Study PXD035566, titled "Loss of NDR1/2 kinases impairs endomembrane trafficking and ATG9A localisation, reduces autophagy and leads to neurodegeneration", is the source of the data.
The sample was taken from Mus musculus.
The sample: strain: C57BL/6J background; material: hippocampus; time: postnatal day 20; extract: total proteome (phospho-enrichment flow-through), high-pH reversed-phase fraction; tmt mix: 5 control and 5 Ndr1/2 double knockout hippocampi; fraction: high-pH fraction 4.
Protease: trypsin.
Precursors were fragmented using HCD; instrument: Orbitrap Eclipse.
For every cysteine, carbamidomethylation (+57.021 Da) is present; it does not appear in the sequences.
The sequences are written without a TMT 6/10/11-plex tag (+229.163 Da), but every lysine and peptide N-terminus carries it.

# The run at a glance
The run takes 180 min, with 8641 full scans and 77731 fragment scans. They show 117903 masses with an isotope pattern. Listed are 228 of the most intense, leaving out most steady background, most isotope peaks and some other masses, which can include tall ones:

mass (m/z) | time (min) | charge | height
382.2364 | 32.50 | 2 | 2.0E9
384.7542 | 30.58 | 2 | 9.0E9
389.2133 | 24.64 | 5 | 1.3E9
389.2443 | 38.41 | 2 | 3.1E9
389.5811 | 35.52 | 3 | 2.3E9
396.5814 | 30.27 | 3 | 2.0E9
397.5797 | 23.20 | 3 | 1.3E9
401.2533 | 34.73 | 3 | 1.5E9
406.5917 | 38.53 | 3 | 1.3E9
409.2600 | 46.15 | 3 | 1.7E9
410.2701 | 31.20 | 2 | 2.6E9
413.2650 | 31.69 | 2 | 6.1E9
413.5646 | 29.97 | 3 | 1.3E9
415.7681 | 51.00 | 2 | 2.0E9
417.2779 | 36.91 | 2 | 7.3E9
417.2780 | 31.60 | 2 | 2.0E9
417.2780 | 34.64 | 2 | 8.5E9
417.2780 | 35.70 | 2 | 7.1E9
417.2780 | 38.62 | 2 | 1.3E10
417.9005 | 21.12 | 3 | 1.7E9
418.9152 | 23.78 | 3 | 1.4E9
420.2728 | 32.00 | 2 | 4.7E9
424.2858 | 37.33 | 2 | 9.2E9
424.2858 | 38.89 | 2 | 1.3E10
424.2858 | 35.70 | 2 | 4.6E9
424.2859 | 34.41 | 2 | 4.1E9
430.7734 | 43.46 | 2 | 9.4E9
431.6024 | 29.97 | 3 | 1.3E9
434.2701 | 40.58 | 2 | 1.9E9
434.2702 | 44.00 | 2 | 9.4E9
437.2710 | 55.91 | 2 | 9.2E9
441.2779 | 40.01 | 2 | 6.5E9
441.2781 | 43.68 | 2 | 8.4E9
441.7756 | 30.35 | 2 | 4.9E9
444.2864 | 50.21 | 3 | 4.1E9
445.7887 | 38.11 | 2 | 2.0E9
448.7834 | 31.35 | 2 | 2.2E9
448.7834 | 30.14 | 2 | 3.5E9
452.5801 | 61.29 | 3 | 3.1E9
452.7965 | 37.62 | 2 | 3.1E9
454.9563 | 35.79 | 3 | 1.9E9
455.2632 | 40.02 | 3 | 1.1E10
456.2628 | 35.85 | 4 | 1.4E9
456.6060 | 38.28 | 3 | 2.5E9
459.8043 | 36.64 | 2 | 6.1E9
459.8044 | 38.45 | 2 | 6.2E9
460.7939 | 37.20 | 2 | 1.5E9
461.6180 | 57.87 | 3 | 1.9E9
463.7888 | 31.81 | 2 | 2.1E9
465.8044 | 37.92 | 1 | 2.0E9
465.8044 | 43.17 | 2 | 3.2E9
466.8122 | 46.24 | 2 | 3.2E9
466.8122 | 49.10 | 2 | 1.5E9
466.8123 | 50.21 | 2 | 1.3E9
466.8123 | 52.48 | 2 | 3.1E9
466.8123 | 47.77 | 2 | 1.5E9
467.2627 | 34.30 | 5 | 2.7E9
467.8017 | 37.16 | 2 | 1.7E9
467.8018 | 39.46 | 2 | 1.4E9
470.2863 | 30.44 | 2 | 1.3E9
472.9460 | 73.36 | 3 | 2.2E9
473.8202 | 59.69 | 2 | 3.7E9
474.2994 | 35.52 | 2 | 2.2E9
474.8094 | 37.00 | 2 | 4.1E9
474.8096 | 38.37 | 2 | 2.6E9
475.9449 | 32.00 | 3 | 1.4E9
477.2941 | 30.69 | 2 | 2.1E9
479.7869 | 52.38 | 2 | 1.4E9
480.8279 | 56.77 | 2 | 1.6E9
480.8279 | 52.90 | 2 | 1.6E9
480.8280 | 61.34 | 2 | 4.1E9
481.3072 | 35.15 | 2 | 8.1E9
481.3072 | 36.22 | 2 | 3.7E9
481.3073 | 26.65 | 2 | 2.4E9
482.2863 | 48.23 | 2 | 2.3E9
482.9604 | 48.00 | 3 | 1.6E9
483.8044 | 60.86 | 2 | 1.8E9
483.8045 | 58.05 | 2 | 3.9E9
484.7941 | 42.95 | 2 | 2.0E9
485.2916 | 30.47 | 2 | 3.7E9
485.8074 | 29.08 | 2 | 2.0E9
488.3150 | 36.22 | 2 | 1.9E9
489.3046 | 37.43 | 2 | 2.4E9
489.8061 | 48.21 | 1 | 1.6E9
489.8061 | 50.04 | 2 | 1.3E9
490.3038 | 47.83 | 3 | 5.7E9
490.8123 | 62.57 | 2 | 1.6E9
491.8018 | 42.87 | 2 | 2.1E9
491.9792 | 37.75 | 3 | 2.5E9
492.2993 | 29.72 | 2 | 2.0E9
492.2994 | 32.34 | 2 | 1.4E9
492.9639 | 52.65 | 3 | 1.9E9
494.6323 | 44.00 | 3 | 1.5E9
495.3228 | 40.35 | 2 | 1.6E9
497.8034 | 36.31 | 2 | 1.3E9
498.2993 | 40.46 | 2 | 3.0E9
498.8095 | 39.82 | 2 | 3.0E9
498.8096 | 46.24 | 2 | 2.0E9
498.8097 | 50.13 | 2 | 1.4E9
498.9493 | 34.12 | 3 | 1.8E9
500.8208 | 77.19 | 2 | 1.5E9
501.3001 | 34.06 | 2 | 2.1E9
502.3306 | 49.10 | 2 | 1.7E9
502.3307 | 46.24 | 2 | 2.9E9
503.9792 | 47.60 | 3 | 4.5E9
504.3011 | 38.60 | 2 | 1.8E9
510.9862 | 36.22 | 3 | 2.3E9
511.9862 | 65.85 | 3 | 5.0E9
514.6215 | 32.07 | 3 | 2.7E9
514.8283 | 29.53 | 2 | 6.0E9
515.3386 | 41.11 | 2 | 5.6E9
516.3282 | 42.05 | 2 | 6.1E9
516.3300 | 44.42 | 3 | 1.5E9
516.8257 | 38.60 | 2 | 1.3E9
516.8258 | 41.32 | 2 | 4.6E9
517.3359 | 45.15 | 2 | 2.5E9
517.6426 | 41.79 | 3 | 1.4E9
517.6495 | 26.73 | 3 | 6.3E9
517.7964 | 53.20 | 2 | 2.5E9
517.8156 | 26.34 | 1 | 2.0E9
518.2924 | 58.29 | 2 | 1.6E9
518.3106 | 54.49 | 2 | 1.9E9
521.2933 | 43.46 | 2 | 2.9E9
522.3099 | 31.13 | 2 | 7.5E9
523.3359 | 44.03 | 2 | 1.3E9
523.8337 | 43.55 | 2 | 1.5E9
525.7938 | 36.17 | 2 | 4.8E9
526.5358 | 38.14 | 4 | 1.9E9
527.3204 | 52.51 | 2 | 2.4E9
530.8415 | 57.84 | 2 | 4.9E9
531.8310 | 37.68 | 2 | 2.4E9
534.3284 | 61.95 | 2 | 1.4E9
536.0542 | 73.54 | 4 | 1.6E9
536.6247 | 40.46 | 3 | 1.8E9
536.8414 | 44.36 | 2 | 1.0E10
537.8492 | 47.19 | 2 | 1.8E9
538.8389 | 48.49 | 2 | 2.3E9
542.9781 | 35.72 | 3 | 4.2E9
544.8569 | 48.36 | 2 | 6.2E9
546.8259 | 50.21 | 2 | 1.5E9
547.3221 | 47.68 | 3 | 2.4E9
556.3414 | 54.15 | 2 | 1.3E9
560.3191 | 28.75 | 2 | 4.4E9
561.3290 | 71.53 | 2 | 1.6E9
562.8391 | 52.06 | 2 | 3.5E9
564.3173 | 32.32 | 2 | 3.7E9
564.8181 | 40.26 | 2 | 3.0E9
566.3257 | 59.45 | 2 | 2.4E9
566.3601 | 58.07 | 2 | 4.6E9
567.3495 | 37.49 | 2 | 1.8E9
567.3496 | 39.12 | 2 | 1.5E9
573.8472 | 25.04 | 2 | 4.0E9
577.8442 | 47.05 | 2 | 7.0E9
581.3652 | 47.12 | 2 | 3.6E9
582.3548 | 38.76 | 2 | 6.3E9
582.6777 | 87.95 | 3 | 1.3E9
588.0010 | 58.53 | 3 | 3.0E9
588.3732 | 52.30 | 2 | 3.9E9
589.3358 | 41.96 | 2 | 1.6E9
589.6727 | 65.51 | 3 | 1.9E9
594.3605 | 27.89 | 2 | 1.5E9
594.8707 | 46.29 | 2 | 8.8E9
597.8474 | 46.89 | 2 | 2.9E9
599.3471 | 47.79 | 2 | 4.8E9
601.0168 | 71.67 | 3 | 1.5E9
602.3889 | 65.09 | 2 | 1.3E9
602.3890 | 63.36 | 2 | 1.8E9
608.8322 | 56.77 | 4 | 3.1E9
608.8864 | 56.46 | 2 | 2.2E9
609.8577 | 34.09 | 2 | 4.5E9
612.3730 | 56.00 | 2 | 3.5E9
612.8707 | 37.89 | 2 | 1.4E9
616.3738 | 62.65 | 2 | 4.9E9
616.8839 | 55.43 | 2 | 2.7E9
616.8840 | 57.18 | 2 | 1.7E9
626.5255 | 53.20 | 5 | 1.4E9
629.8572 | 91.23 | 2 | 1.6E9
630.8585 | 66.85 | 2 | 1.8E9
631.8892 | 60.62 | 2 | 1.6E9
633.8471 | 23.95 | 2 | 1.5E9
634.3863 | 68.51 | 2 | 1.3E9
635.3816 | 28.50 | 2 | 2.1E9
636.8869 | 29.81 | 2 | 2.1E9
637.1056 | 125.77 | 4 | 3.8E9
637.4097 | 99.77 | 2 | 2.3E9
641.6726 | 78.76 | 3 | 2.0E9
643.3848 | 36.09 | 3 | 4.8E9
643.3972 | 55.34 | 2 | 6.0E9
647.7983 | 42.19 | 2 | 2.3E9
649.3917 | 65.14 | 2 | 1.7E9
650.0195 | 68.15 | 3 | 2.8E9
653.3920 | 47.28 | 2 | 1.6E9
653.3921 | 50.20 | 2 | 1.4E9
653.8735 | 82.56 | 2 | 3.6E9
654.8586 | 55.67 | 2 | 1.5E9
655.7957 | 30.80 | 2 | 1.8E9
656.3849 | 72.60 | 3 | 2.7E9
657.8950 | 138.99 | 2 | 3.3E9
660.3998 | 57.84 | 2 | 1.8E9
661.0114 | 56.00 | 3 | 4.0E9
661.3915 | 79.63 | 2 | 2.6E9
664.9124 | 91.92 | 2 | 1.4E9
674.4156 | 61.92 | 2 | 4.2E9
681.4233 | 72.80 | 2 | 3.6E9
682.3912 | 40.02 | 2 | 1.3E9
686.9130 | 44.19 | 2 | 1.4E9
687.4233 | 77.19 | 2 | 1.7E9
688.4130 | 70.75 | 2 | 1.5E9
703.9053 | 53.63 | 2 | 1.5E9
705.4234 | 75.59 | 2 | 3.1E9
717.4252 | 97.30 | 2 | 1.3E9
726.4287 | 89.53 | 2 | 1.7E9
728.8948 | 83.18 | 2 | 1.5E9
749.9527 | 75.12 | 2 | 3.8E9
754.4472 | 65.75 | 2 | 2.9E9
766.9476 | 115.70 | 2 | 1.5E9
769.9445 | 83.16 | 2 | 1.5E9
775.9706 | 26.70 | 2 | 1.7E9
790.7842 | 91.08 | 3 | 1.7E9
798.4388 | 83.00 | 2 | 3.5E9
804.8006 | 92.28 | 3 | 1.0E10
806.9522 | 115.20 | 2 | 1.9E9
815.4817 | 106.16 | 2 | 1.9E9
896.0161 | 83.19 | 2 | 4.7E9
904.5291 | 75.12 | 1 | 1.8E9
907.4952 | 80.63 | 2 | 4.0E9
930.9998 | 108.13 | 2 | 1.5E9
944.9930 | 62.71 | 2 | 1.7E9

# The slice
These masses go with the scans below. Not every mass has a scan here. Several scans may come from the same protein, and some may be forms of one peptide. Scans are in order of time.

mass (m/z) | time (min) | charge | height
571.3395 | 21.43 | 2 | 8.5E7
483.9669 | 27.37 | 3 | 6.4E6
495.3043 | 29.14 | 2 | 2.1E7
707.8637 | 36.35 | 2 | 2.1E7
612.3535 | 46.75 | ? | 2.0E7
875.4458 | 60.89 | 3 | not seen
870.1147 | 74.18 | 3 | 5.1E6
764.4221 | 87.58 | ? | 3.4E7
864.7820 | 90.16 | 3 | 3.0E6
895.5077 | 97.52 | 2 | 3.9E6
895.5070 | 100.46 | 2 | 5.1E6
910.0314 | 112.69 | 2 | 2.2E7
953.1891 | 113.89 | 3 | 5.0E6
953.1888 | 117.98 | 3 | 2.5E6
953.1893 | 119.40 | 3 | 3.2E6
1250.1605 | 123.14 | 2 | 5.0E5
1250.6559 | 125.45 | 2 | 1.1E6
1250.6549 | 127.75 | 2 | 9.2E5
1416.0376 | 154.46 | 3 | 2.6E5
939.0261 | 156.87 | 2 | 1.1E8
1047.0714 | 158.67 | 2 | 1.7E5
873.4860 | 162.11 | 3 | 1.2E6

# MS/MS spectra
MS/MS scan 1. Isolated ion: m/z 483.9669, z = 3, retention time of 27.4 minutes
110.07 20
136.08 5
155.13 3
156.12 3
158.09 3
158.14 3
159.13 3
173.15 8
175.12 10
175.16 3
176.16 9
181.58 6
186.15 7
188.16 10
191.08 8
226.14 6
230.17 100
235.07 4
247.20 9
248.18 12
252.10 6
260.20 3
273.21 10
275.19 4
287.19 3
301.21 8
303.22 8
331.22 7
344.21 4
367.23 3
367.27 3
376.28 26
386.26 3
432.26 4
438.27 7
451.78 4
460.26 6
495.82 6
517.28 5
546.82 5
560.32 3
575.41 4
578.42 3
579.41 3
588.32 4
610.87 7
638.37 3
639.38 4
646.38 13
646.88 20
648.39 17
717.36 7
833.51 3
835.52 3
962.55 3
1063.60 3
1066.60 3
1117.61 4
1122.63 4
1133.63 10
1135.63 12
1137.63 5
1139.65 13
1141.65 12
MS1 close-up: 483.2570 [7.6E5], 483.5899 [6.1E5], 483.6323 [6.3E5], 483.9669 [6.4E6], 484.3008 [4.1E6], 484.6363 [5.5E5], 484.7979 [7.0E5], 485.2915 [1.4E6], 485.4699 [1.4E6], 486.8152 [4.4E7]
Best hit: TEGAEKK (very likely, 90%)
Matched peaks: intact tag at 230.17, a1 at 303.22, b1 at 331.22, y2++ at 367.27, y1 at 376.28, a2 at 432.26, b2 at 460.26, y5++ at 495.82, b3 at 517.28, a4 at 560.32, b4 at 588.32, b5 at 717.36

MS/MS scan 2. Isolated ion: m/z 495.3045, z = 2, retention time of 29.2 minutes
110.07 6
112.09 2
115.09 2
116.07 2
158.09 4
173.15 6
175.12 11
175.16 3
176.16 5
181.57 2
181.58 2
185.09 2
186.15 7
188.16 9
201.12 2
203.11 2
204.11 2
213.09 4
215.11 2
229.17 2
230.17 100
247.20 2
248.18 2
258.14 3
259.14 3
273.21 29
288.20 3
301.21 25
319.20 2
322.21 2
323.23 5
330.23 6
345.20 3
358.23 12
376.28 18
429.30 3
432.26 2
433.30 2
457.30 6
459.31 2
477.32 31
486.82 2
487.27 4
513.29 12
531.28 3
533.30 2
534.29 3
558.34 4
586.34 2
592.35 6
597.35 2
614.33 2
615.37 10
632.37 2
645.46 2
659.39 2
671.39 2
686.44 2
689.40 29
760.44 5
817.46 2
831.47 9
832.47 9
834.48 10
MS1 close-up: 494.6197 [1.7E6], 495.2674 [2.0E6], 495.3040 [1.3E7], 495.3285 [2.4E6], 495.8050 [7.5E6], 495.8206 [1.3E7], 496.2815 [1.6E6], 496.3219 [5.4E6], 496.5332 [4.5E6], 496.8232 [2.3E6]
Best hit: QVTGVTR (likely, 70%)
Matched peaks: immonium R-NH3 at 112.09, y1-NH3 at 158.09, y1 at 175.12, intact tag at 230.17, y2-NH3 at 259.14, a1 at 330.23, b1 at 358.23, a2 at 429.30, y4 at 432.26, b2 at 457.30, y5 at 533.30, b3 at 558.34, b4-H2O at 597.35, b4 at 615.37, y6 at 632.37

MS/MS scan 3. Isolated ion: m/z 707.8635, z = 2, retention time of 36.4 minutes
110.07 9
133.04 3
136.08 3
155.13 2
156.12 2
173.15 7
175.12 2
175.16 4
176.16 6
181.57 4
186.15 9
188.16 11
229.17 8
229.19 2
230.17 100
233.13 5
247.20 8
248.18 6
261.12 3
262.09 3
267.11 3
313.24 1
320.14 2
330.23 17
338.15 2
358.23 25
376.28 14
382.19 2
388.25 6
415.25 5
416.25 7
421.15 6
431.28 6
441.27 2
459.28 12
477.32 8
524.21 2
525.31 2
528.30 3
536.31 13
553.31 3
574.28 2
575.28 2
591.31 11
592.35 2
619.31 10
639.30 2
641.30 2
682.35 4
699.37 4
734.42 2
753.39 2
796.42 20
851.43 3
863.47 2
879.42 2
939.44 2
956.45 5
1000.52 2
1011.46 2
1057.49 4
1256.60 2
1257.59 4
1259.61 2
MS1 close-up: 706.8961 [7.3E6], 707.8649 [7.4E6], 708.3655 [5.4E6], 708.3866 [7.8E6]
Best hit: QTCPYCK (near certain, 99%)
Matched peaks: immonium C(cam) at 133.04, immonium Y at 136.08, intact tag at 230.17, a1 at 330.23, b1 at 358.23, y1 at 376.28, int CPY at 421.15, a2 at 431.28, b2-H2O at 441.27, b2 at 459.28, y2 at 536.31, a3 at 591.31, b3 at 619.31, y3 at 699.37, y4 at 796.42, a5 at 851.43, b5 at 879.42, y5 at 956.45, y6 at 1057.49

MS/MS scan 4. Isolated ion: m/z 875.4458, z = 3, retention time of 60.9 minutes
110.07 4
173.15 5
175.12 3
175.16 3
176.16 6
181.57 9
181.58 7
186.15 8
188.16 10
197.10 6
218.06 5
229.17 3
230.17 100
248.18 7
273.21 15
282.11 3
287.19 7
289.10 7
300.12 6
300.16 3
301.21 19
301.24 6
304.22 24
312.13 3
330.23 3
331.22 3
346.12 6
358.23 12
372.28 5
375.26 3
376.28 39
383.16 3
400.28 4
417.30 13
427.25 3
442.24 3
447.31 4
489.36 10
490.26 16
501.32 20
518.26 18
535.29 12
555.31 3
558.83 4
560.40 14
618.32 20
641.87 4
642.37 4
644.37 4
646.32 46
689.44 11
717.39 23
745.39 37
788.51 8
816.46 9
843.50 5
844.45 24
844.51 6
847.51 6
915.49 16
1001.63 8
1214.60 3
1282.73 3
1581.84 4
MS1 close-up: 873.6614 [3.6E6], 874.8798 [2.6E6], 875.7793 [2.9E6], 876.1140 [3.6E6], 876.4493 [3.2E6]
Best hit: AGCQVVAPSDM[Oxidation]M[Oxidation]DGRVEAIK (near certain, 99%)
Matched peaks: int GC at 218.06, intact tag at 230.17, a1 at 273.21, int PSD-H2O at 282.11, int CQ at 289.10, int PSD at 300.12, int VEA at 300.16, b1 at 301.21, a2 at 330.23, int GCQ at 346.12, b2 at 358.23, y1 at 376.28, int GRVE at 442.24, y2 at 489.36, a3 at 490.26, y7++ at 501.32, b3 at 518.26, y8++ at 558.83, y3 at 560.40, a4 at 618.32, b4 at 646.32, y4 at 689.44, a5 at 717.39, b5 at 745.39, y5 at 788.51, a6 at 816.46, b6 at 844.45, b7 at 915.49, y7 at 1001.63, b10 at 1214.60

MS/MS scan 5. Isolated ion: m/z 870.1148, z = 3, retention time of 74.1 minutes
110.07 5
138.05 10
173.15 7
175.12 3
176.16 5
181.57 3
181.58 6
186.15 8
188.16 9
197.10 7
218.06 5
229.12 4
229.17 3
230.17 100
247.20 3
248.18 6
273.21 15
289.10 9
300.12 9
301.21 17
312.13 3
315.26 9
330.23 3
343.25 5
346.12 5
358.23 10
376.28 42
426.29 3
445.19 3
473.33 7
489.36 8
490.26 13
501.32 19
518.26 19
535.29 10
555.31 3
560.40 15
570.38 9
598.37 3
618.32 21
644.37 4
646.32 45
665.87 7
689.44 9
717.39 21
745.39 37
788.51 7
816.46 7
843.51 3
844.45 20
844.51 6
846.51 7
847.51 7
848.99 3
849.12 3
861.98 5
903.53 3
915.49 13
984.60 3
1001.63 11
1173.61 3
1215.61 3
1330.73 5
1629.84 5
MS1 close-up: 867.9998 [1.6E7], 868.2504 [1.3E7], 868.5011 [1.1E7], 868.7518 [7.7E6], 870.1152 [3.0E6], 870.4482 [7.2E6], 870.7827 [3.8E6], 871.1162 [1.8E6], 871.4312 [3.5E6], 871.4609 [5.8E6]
Against scan 4, the neutral mass is about 15.99 Da lighter. The peaks in common include scan 4's b7, y1, y2, y3, y4, y5, y7 and y7++.
Best hit: AGCQVVAPSDM[Oxidation]MDGRVEAIK (toss-up, 60%); alternatively AGCQVVAPSDMM[Oxidation]DGRVEAIK (toss-up, 40%)
Matched peaks for the first candidate: int GC at 218.06, int VE at 229.12, intact tag at 230.17, a1 at 273.21, int CQ at 289.10, int PSD at 300.12, b1 at 301.21, a2 at 330.23, int GCQ at 346.12, b2 at 358.23, y1 at 376.28, int GCQV at 445.19, y2 at 489.36, a3 at 490.26, y7++ at 501.32, b3 at 518.26, y3 at 560.40, a4 at 618.32, b4 at 646.32, y4 at 689.44, a5 at 717.39, b5 at 745.39, y5 at 788.51, a6 at 816.46, b6 at 844.45, b7 at 915.49, y7-NH3 at 984.60, y7 at 1001.63, y10-CH4SO at 1330.73, y13-CH4SO at 1629.84

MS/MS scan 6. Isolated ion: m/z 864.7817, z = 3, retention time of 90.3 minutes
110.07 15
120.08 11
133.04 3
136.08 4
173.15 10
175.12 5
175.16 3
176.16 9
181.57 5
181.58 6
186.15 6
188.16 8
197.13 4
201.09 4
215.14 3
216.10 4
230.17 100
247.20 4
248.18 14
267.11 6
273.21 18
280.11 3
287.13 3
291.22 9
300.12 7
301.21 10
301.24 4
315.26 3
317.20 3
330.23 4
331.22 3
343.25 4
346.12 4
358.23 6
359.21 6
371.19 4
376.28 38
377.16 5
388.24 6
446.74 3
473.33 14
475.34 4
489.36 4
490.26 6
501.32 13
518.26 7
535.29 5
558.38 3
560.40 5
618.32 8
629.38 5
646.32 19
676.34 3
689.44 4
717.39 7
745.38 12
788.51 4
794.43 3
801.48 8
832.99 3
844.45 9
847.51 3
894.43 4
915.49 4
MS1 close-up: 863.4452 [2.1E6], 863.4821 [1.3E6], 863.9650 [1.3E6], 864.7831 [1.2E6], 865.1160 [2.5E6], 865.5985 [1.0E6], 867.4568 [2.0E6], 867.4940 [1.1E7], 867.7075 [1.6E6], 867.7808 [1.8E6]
Compared with scan 4, this peptide measures about 31.99 Da lighter. Recurring here: scan 4's b6, b7, y1, y2, y3, y4, y5 and y7++.
Best hit: AGCQVVAPSDMMDGRVEAIK (near certain, 99%)
Matched peaks: immonium C(cam) at 133.04, intact tag at 230.17, a1 at 273.21, int PSD at 300.12, b1 at 301.21, a2 at 330.23, int GCQ at 346.12, b2 at 358.23, y1 at 376.28, y2 at 489.36, a3 at 490.26, y7++ at 501.32, b3 at 518.26, y3 at 560.40, a4 at 618.32, b4 at 646.32, y4 at 689.44, a5 at 717.39, b5 at 745.38, y5 at 788.51, b6 at 844.45, b7 at 915.49

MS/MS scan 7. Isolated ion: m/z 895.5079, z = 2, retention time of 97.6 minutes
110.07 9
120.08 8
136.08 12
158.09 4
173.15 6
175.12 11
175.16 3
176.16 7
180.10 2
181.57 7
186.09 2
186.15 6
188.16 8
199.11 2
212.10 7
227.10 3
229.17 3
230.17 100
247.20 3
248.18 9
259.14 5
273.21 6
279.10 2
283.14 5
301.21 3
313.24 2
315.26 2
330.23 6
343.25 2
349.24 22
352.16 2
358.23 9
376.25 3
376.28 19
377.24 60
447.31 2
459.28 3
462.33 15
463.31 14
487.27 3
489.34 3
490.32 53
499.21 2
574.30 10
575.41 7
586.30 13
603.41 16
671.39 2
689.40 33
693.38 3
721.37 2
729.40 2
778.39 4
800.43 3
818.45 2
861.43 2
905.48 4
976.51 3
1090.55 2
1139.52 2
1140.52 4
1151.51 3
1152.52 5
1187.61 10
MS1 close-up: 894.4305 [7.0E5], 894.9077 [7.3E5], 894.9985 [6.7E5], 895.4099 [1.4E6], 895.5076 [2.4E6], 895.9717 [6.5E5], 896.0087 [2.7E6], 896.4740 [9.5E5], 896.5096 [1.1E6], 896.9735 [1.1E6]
Best hit: FLIPNASQ[Deamidated]PESK (near certain, 99%)
Matched peaks: immonium F at 120.08, int NA-CO at 158.09, int NA at 186.09, int Q[Deamidated]P-CO at 199.11, int PN at 212.10, int Q[Deamidated]P at 227.10, intact tag at 230.17, int PNA at 283.14, a1 at 349.24, y1 at 376.28, b1 at 377.24, a2 at 462.33, y2 at 463.31, b2 at 490.32, int PNASQ[Deamidated] at 499.21, a3 at 575.41, b3 at 603.41, y4-H2O at 671.39, y4 at 689.40, y5-H2O at 800.43, y5 at 818.45, y6 at 905.48, y7 at 976.51, y8 at 1090.55, y9 at 1187.61

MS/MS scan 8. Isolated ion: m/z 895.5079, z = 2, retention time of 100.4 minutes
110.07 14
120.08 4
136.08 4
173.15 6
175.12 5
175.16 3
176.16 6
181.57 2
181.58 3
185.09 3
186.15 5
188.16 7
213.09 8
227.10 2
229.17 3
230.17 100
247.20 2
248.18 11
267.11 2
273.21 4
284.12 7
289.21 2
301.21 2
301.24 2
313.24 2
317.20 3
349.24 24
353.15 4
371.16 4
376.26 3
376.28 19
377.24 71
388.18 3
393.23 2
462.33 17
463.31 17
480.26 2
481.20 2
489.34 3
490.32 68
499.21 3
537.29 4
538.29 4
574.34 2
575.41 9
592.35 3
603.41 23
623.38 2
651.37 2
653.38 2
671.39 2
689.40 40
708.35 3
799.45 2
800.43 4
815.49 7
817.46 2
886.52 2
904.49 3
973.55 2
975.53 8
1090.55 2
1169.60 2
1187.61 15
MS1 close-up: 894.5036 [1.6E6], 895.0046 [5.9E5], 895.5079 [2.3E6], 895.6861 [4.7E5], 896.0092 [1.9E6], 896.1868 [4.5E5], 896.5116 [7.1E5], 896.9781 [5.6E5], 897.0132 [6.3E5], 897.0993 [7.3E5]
The same precursor as scan 7, but 3 min later. A modification may sit on another residue here, which would move the fragments between the two sites. The peaks in common include that scan's b1, b2, b3, y1, y2, y4, y8 and y9.
Best hit: FLIPN[Deamidated]ASQPESK (near certain, 99%)
Matched peaks: immonium F at 120.08, int PN[Deamidated]-CO at 185.09, int PN[Deamidated] at 213.09, int PE at 227.10, intact tag at 230.17, int PN[Deamidated]A at 284.12, a1 at 349.24, int PN[Deamidated]AS at 371.16, y1 at 376.28, b1 at 377.24, a2 at 462.33, y2 at 463.31, b2 at 490.32, int PN[Deamidated]ASQ at 499.21, y3-H2O at 574.34, a3 at 575.41, y3 at 592.35, b3 at 603.41, y4-H2O at 671.39, y4 at 689.40, y5-H2O at 799.45, y5-NH3 at 800.43, b5 at 815.49, y5 at 817.46, b6 at 886.52, y6 at 904.49, b7 at 973.55, y7 at 975.53, y8 at 1090.55, y9-H2O at 1169.60, y9 at 1187.61

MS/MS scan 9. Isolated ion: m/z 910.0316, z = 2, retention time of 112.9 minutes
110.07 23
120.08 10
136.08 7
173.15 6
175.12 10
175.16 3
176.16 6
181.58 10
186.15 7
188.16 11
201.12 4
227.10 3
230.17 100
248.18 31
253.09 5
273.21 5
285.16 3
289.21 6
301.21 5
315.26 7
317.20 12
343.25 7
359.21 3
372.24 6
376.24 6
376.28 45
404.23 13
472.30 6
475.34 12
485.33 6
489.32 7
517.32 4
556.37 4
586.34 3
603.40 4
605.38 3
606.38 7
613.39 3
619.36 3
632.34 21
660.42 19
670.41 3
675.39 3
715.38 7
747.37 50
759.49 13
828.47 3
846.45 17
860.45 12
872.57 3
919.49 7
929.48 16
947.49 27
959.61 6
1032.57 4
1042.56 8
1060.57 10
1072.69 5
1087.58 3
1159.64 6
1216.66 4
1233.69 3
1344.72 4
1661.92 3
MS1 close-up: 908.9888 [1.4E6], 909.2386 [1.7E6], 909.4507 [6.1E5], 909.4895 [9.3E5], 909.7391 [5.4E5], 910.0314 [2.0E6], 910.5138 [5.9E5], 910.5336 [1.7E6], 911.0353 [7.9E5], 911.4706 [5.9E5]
Best hit: SSLDDLSIVGQVK (near certain, 99%)
Matched peaks: int SL at 201.12, intact tag at 230.17, int VGQ at 285.16, a1 at 289.21, b1 at 317.20, a2 at 376.24, y1 at 376.28, b2 at 404.23, y2 at 475.34, a3 at 489.32, b3 at 517.32, y3 at 603.40, b4 at 632.34, y4 at 660.42, b5 at 747.37, y5 at 759.49, b6 at 860.45, y6 at 872.57, a7 at 919.49, b7-H2O at 929.48, b7 at 947.49, y7 at 959.61, a8 at 1032.57, b8-H2O at 1042.56, b8 at 1060.57, y8 at 1072.69, b9 at 1159.64, b10 at 1216.66, b11 at 1344.72

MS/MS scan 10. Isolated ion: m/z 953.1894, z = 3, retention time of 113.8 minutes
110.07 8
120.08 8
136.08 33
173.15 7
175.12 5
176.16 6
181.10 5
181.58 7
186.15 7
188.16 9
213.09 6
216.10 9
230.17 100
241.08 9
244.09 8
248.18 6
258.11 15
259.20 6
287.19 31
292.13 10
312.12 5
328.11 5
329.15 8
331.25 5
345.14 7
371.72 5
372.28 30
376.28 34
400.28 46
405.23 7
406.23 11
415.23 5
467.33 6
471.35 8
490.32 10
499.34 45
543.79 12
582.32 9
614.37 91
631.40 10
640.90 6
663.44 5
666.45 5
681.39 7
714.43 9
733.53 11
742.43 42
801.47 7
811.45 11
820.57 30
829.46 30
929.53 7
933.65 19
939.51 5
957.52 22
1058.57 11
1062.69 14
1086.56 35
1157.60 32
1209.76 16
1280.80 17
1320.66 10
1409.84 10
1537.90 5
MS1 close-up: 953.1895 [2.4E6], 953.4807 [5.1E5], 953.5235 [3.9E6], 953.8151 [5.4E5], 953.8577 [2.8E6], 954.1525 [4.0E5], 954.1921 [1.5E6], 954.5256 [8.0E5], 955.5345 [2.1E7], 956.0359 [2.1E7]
Best hit: GIVDQSQQ[Deamidated]AYQEAFEISKK (near certain, 99%)
Matched peaks: immonium F at 120.08, immonium Y at 136.08, int QS at 216.10, intact tag at 230.17, int DQ at 244.09, int QQ[Deamidated] at 258.11, a1 at 259.20, b1 at 287.19, int YQ at 292.13, int QQ[Deamidated]A at 329.15, int SQQ[Deamidated] at 345.14, a2 at 372.28, y1 at 376.28, b2 at 400.28, y4++ at 467.33, a3 at 471.35, b3 at 499.34, b4 at 614.37, y7++ at 640.90, a5 at 714.43, y2 at 733.53, b5 at 742.43, a6 at 801.47, b6-H2O at 811.45, y3 at 820.57, b6 at 829.46, a7 at 929.53, y4 at 933.65, b7-H2O at 939.51, b7 at 957.52, y14++ at 1058.57, y5 at 1062.69, b8 at 1086.56, b9 at 1157.60, y6 at 1209.76, y7 at 1280.80, b10 at 1320.66, y8 at 1409.84, y9 at 1537.90

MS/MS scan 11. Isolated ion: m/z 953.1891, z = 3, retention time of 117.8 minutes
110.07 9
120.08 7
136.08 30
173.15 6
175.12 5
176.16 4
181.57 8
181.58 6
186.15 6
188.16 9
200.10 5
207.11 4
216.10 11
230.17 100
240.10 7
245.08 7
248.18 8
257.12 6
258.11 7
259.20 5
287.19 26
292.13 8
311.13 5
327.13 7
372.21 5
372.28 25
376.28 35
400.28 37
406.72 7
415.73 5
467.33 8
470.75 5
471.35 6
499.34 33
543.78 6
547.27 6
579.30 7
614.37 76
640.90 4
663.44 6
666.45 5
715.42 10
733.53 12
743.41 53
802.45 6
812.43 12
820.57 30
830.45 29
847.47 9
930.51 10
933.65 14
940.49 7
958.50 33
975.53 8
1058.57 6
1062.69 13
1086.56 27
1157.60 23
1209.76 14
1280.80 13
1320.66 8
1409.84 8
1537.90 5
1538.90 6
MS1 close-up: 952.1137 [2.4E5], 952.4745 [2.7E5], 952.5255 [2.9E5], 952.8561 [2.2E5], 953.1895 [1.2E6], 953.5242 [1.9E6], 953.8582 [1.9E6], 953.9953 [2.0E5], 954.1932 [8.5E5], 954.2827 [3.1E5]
The same precursor as scan 10, but 4 min later. A modification may sit on another residue here, which would move the fragments between the two sites. Shared peaks include that scan's y4, y4++, y5, y6, y7, y7++, y8 and y9.
Best hit: GIVDQ[Deamidated]SQQAYQEAFEISKK (near certain, 99%)
Matched peaks: immonium F at 120.08, immonium Y at 136.08, int QA at 200.10, int SQ at 216.10, intact tag at 230.17, int QE-H2O at 240.10, int DQ[Deamidated] at 245.08, int QQ at 257.12, int QE at 258.11, a1 at 259.20, b1 at 287.19, int YQ at 292.13, a2 at 372.28, y1 at 376.28, b2 at 400.28, y4++ at 467.33, a3 at 471.35, b3 at 499.34, b4 at 614.37, y7++ at 640.90, a5 at 715.42, y2 at 733.53, b5 at 743.41, a6 at 802.45, b6-H2O at 812.43, y3 at 820.57, b6 at 830.45, a7 at 930.51, y4 at 933.65, b7-H2O at 940.49, b7 at 958.50, a8 at 1058.57, y5 at 1062.69, b8 at 1086.56, b9 at 1157.60, y6 at 1209.76, y7 at 1280.80, b10 at 1320.66, y8 at 1409.84, y9 at 1537.90, y9 isotope at 1538.90

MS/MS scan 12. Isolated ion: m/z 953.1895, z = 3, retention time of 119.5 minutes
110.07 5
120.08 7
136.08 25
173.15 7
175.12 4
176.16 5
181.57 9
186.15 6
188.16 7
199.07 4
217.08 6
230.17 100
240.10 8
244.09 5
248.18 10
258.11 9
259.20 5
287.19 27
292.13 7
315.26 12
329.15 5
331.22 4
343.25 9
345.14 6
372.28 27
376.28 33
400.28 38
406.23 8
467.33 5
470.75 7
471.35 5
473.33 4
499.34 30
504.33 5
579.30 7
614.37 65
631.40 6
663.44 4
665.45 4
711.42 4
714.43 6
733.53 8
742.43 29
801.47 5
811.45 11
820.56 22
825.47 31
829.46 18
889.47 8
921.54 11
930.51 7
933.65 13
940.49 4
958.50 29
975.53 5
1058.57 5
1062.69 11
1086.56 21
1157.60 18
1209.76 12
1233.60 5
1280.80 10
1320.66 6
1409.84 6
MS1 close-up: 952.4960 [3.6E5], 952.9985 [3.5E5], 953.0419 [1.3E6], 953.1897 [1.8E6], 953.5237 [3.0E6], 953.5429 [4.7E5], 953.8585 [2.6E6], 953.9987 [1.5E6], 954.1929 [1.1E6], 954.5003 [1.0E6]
Same precursor as scan 10, but 6 min later. A modification may sit on another residue here, which would move the fragments between the two sites. Recurring here: that scan's y3, y4, y4++, y5, y6, y7, y8 and y14++.
Best hit: GIVDQSQ[Deamidated]QAYQEAFEISKK (near certain, 98%)
Matched peaks: immonium F at 120.08, immonium Y at 136.08, int SQ[Deamidated]-H2O at 199.07, int SQ[Deamidated] at 217.08, intact tag at 230.17, int DQ at 244.09, int Q[Deamidated]Q at 258.11, a1 at 259.20, b1 at 287.19, int YQ at 292.13, int Q[Deamidated]QA at 329.15, int QSQ[Deamidated] at 345.14, a2 at 372.28, y1 at 376.28, b2 at 400.28, y4++ at 467.33, a3 at 471.35, b3 at 499.34, b4 at 614.37, a5 at 714.43, y2 at 733.53, b5 at 742.43, a6 at 801.47, b6-H2O at 811.45, y3 at 820.56, b6 at 829.46, a7 at 930.51, y4 at 933.65, b7-H2O at 940.49, b7 at 958.50, y14++ at 1058.57, y5 at 1062.69, b8 at 1086.56, b9 at 1157.60, y6 at 1209.76, y7 at 1280.80, b10 at 1320.66, y8 at 1409.84

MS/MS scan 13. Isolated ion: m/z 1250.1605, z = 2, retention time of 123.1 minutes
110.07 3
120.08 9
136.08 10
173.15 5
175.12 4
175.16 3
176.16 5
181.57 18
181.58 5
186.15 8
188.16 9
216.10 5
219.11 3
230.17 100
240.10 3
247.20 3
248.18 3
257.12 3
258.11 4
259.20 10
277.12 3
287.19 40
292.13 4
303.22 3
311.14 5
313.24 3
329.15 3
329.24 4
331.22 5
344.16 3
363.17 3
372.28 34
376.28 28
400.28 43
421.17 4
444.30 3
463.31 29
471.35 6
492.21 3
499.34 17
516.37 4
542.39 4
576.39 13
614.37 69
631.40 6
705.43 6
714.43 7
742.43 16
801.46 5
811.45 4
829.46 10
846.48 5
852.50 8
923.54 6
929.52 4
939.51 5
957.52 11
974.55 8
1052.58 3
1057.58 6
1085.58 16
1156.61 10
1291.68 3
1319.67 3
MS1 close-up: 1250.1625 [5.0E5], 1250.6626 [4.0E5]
Relative to scan 11, the neutral mass is about 358.24 Da lighter. The peaks in common include scan 11's b1, b2, b3, b4 and y1.
Best hit: GIVDQSQQAYQEAFEISK (near certain, 99%)
Matched peaks: immonium F at 120.08, immonium Y at 136.08, int QS at 216.10, int AF at 219.11, intact tag at 230.17, int QE-H2O at 240.10, int QQ at 257.12, int QE at 258.11, a1 at 259.20, int FE at 277.12, b1 at 287.19, int YQ at 292.13, int QEA-H2O at 311.14, int QEA at 329.15, int QSQ at 344.16, int QAY at 363.17, a2 at 372.28, y1 at 376.28, b2 at 400.28, int YQE at 421.17, y2 at 463.31, a3 at 471.35, int AYQE at 492.21, b3 at 499.34, y3 at 576.39, b4 at 614.37, y4 at 705.43, a5 at 714.43, b5 at 742.43, a6 at 801.46, b6-H2O at 811.45, b6 at 829.46, y5 at 852.50, y6 at 923.54, a7 at 929.52, b7-H2O at 939.51, b7 at 957.52, y7 at 1052.58, a8 at 1057.58, b8 at 1085.58, b9 at 1156.61, a10 at 1291.68, b10 at 1319.67

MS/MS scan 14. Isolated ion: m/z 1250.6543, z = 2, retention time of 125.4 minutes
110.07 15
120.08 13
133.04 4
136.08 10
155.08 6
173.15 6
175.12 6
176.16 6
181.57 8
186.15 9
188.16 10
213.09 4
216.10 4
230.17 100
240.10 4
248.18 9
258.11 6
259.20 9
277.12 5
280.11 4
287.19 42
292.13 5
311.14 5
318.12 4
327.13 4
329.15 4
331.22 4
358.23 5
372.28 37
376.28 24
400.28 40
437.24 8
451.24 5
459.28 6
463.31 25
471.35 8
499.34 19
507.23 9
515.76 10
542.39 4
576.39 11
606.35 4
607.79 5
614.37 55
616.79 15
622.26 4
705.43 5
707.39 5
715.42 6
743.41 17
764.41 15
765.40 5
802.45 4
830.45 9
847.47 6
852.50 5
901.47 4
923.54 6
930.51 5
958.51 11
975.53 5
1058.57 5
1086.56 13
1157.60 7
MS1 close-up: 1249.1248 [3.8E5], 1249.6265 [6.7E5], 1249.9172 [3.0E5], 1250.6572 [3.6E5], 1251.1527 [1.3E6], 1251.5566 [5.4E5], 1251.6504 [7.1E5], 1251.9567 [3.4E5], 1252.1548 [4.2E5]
Against scan 13, the neutral mass is about 0.99 Da heavier. Recurring here: that scan's b3, b4, y1, y2, y3, y4, y5 and y6. Shifted by that mass: that scan's b5 to 743.41, b6 to 830.45, b7 to 958.51, b8 to 1086.56, b9 to 1157.60.
Best hit: GIVDQ[Deamidated]SQQAYQEAFEISK (near certain, 99%)
Matched peaks: immonium F at 120.08, immonium Y at 136.08, int SQ at 216.10, intact tag at 230.17, int QE-H2O at 240.10, int QE at 258.11, a1 at 259.20, int FE at 277.12, b1 at 287.19, int YQ at 292.13, int QEA-H2O at 311.14, int QEA at 329.15, a2 at 372.28, y1 at 376.28, b2 at 400.28, y2 at 463.31, a3 at 471.35, b3 at 499.34, y3 at 576.39, b4 at 614.37, y4 at 705.43, a5 at 715.42, b5 at 743.41, a6 at 802.45, b6 at 830.45, y5 at 852.50, y6 at 923.54, a7 at 930.51, b7 at 958.51, a8 at 1058.57, b8 at 1086.56, b9 at 1157.60

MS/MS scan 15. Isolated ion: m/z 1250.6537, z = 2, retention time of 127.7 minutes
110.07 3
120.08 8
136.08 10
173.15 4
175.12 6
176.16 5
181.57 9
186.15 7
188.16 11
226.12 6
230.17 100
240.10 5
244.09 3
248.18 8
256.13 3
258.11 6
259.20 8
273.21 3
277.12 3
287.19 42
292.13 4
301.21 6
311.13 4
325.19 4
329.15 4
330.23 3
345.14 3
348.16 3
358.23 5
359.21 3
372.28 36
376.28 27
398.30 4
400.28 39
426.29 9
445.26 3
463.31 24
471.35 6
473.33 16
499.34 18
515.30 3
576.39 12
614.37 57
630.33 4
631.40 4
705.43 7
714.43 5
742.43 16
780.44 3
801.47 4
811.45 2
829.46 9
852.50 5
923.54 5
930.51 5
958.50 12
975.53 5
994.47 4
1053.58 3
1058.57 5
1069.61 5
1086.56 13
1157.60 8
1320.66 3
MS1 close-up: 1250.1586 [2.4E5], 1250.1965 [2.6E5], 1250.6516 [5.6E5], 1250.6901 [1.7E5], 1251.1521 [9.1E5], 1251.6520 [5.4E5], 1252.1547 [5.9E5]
Same precursor as scan 14, but 2 min later. A modification may sit on another residue here, which would move the fragments between the two sites. Recurring here: that scan's b8, b9, y1, y2, y3, y4, y5 and y6.
Best hit: GIVDQSQ[Deamidated]QAYQEAFEISK (very likely, 95%)
Matched peaks: immonium F at 120.08, immonium Y at 136.08, intact tag at 230.17, int DQ at 244.09, int Q[Deamidated]Q at 258.11, a1 at 259.20, int FE at 277.12, b1 at 287.19, int YQ at 292.13, int Q[Deamidated]QA at 329.15, int QSQ[Deamidated] at 345.14, int EAF at 348.16, a2 at 372.28, y1 at 376.28, b2 at 400.28, y2 at 463.31, a3 at 471.35, b3 at 499.34, y3 at 576.39, b4 at 614.37, y4 at 705.43, a5 at 714.43, b5 at 742.43, a6 at 801.47, b6-H2O at 811.45, b6 at 829.46, y5 at 852.50, y6 at 923.54, a7 at 930.51, b7 at 958.50, a8 at 1058.57, b8 at 1086.56, b9 at 1157.60, b10 at 1320.66

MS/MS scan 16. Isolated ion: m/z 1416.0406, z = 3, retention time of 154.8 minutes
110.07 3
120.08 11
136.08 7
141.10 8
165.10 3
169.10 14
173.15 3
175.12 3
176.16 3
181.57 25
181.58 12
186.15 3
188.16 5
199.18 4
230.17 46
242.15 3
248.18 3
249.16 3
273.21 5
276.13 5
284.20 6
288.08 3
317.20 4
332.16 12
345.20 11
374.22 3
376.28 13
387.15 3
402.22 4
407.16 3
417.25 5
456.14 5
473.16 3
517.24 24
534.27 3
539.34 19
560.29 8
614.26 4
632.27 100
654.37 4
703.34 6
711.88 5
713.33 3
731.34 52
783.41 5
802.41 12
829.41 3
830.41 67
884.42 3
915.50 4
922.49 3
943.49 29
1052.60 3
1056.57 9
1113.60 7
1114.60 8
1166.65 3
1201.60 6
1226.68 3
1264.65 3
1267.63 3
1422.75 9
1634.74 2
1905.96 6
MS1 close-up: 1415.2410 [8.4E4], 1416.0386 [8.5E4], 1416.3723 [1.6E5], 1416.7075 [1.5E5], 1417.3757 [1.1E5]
Best hit: DGDDVVIIGLFQGDGDPAYLQYQDAANNLREDYK (near certain, 99%)
Matched peaks: immonium F at 120.08, immonium Y at 136.08, int PA-CO at 141.10, int PA at 169.10, intact tag at 230.17, int LQ at 242.15, int FQ at 276.13, int IIG at 284.20, int GDD at 288.08, a1 at 317.20, int PAY at 332.16, b1 at 345.20, a2 at 374.22, y1 at 376.28, int GDDV at 387.15, b2 at 402.22, int YQD at 407.16, b3 at 517.24, y2 at 539.34, b4-H2O at 614.26, b4 at 632.27, y3 at 654.37, a5 at 703.34, y10++ at 711.88, b5-H2O at 713.33, b5 at 731.34, y4 at 783.41, a6 at 802.41, b6 at 830.41, a7 at 915.50, y5-NH3 at 922.49, b7 at 943.49, y6 at 1052.60, b8 at 1056.57, b9 at 1113.60, b9 isotope at 1114.60, y7 at 1166.65, b10 at 1226.68, y10 at 1422.75

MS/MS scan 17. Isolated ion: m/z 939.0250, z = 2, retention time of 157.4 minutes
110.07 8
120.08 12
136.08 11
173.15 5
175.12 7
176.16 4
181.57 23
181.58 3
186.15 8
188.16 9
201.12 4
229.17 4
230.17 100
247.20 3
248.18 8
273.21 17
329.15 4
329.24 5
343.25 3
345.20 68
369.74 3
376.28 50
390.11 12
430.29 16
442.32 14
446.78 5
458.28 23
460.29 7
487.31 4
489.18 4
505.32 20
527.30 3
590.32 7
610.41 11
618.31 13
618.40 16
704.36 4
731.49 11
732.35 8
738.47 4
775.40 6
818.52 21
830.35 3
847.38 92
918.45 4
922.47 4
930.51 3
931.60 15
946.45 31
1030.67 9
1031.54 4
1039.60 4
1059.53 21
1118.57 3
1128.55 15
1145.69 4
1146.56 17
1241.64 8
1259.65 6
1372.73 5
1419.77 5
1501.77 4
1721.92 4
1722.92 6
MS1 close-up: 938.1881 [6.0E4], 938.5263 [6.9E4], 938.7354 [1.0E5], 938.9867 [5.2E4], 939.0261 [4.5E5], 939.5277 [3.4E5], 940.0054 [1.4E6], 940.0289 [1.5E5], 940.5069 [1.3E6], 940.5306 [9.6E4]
Best hit: DICNDVLSLLEK (near certain, 99%)
Matched peaks: int LS at 201.12, intact tag at 230.17, int NDV at 329.15, b1 at 345.20, y1 at 376.28, int CND at 390.11, a2 at 430.29, b2 at 458.28, y2-H2O at 487.31, int CNDV at 489.18, y2 at 505.32, a3 at 590.32, b3 at 618.31, y3 at 618.40, a4 at 704.36, y4 at 731.49, b4 at 732.35, y5 at 818.52, b5-NH3 at 830.35, b5 at 847.38, a6 at 918.45, p-NH3++ at 930.51, y6 at 931.60, b6 at 946.45, y7 at 1030.67, a7 at 1031.54, b7 at 1059.53, a8 at 1118.57, b8-H2O at 1128.55, y8 at 1145.69, b8 at 1146.56, b9-H2O at 1241.64, b9 at 1259.65, b10 at 1372.73, y10 at 1419.77, b11 at 1501.77

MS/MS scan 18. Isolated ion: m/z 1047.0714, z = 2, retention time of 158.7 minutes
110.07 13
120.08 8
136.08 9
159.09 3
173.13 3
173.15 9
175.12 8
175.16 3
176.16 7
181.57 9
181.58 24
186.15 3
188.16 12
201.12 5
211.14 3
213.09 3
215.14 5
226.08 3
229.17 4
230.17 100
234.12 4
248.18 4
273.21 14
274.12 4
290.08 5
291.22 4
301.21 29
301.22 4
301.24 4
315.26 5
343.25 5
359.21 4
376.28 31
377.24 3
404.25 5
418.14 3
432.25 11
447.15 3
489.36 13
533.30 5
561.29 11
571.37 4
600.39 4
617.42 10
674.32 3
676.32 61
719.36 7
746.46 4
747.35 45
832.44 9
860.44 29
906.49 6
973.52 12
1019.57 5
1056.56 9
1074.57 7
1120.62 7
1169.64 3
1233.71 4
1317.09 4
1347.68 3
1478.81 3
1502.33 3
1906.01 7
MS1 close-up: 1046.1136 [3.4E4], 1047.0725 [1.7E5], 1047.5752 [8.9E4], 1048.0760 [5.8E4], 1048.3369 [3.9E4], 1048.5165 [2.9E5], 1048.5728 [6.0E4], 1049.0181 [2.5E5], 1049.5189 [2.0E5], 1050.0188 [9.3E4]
Best hit: AMEDAILTLCEQLK (near certain, 99%)
Matched peaks: int LT at 215.14, intact tag at 230.17, a1 at 273.21, int LC at 274.12, int CE at 290.08, b1 at 301.21, y1 at 376.28, a2 at 404.25, int CEQ at 418.14, b2 at 432.25, int MEDA at 447.15, y2 at 489.36, a3 at 533.30, b3 at 561.29, y3-NH3 at 600.39, y3 at 617.42, b4 at 676.32, a5 at 719.36, y4 at 746.46, b5 at 747.35, a6 at 832.44, b6 at 860.44, y5 at 906.49, b7 at 973.52, y6 at 1019.57, b8-H2O at 1056.56, b8 at 1074.57, y7 at 1120.62, b9-H2O at 1169.64, y8 at 1233.71, b10 at 1347.68

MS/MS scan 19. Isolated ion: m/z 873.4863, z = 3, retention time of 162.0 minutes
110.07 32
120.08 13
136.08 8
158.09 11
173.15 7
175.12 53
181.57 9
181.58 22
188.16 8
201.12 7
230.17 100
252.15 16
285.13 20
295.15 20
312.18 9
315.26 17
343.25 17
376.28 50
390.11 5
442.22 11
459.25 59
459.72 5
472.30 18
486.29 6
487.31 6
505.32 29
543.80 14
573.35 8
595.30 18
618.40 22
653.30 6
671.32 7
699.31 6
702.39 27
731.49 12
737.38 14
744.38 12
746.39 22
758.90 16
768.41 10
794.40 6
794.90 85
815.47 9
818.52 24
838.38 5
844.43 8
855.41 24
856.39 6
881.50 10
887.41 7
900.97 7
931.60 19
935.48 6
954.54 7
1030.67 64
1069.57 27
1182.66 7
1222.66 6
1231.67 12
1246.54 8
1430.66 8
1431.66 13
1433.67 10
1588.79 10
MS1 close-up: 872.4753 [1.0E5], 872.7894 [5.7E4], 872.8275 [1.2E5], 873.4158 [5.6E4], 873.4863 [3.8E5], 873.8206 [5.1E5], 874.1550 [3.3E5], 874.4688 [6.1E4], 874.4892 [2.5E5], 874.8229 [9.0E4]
Relative to scan 17, the neutral mass is about 741.40 Da heavier. Shared peaks include scan 17's y1, y2, y3, y4, y5, y6 and y7. Moved by the same mass: scan 17's b5 to 1588.79 (b11 here).
Best hit: IETELRDICNDVLSLLEK (near certain, 99%)
Matched peaks: int LS at 201.12, intact tag at 230.17, a1 at 315.26, b1 at 343.25, y1 at 376.28, int CND at 390.11, b2 at 472.30, b6++ at 486.29, y2-H2O at 487.31, y2 at 505.32, b7++ at 543.80, b3 at 573.35, y3 at 618.40, b4 at 702.39, y4 at 731.49, b10++ at 737.38, b11++ at 794.90, b5 at 815.47, y5 at 818.52, b12++ at 844.43, b13++ at 900.97, y6 at 931.60, b14-H2O++ at 935.48, b6-NH3 at 954.54, y7 at 1030.67, b7-NH3 at 1069.57, b8-NH3 at 1182.66, b11 at 1588.79

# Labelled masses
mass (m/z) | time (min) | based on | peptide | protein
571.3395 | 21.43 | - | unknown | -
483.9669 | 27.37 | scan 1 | TEGAEKK | Ywhaz
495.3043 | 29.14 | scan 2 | QVTGVTR (uncertain) | -
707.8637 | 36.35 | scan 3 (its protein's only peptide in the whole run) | QTCPYCK | Rnf121 (rests on one peptide)
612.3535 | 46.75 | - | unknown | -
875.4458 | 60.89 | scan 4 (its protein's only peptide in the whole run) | AGCQVVAPSDM[Oxidation]M[Oxidation]DGRVEAIK | Alad (rests on one peptide)
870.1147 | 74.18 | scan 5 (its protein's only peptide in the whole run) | AGCQVVAPSDM[Oxidation]MDGRVEAIK (site uncertain) | Alad (rests on one peptide)
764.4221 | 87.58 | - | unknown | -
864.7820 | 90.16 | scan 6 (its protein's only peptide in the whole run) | AGCQVVAPSDMMDGRVEAIK | Alad (rests on one peptide)
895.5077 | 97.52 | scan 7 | FLIPNASQ[Deamidated]PESK | Ywhaz
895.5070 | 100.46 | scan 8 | FLIPN[Deamidated]ASQPESK | Ywhaz
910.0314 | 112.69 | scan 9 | SSLDDLSIVGQVK | Abhd6
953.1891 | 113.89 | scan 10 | GIVDQSQQ[Deamidated]AYQEAFEISKK | Ywhaz
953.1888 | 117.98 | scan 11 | GIVDQ[Deamidated]SQQAYQEAFEISKK | Ywhaz
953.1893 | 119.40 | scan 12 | GIVDQSQ[Deamidated]QAYQEAFEISKK | Ywhaz
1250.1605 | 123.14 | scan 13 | GIVDQSQQAYQEAFEISK | Ywhaz
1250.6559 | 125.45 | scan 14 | GIVDQ[Deamidated]SQQAYQEAFEISK | Ywhaz
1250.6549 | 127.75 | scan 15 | GIVDQSQ[Deamidated]QAYQEAFEISK | Ywhaz
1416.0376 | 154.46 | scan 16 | DGDDVVIIGLFQGDGDPAYLQYQDAANNLREDYK | Pdia4
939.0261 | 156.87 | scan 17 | DICNDVLSLLEK | Ywhaz
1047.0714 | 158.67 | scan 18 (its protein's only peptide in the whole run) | AMEDAILTLCEQLK | Acox3 (rests on one peptide)
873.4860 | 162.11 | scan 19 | IETELRDICNDVLSLLEK | Ywhaz

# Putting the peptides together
- Scans 1, 7, 8, 10, 11, 12, 13, 14, 15, 17 and 19: 6 peptides of 14-3-3 protein zeta/delta (Ywhaz, P63101). These scans cover residues 69-75, 86-115 and 140-158 of its 245 residues.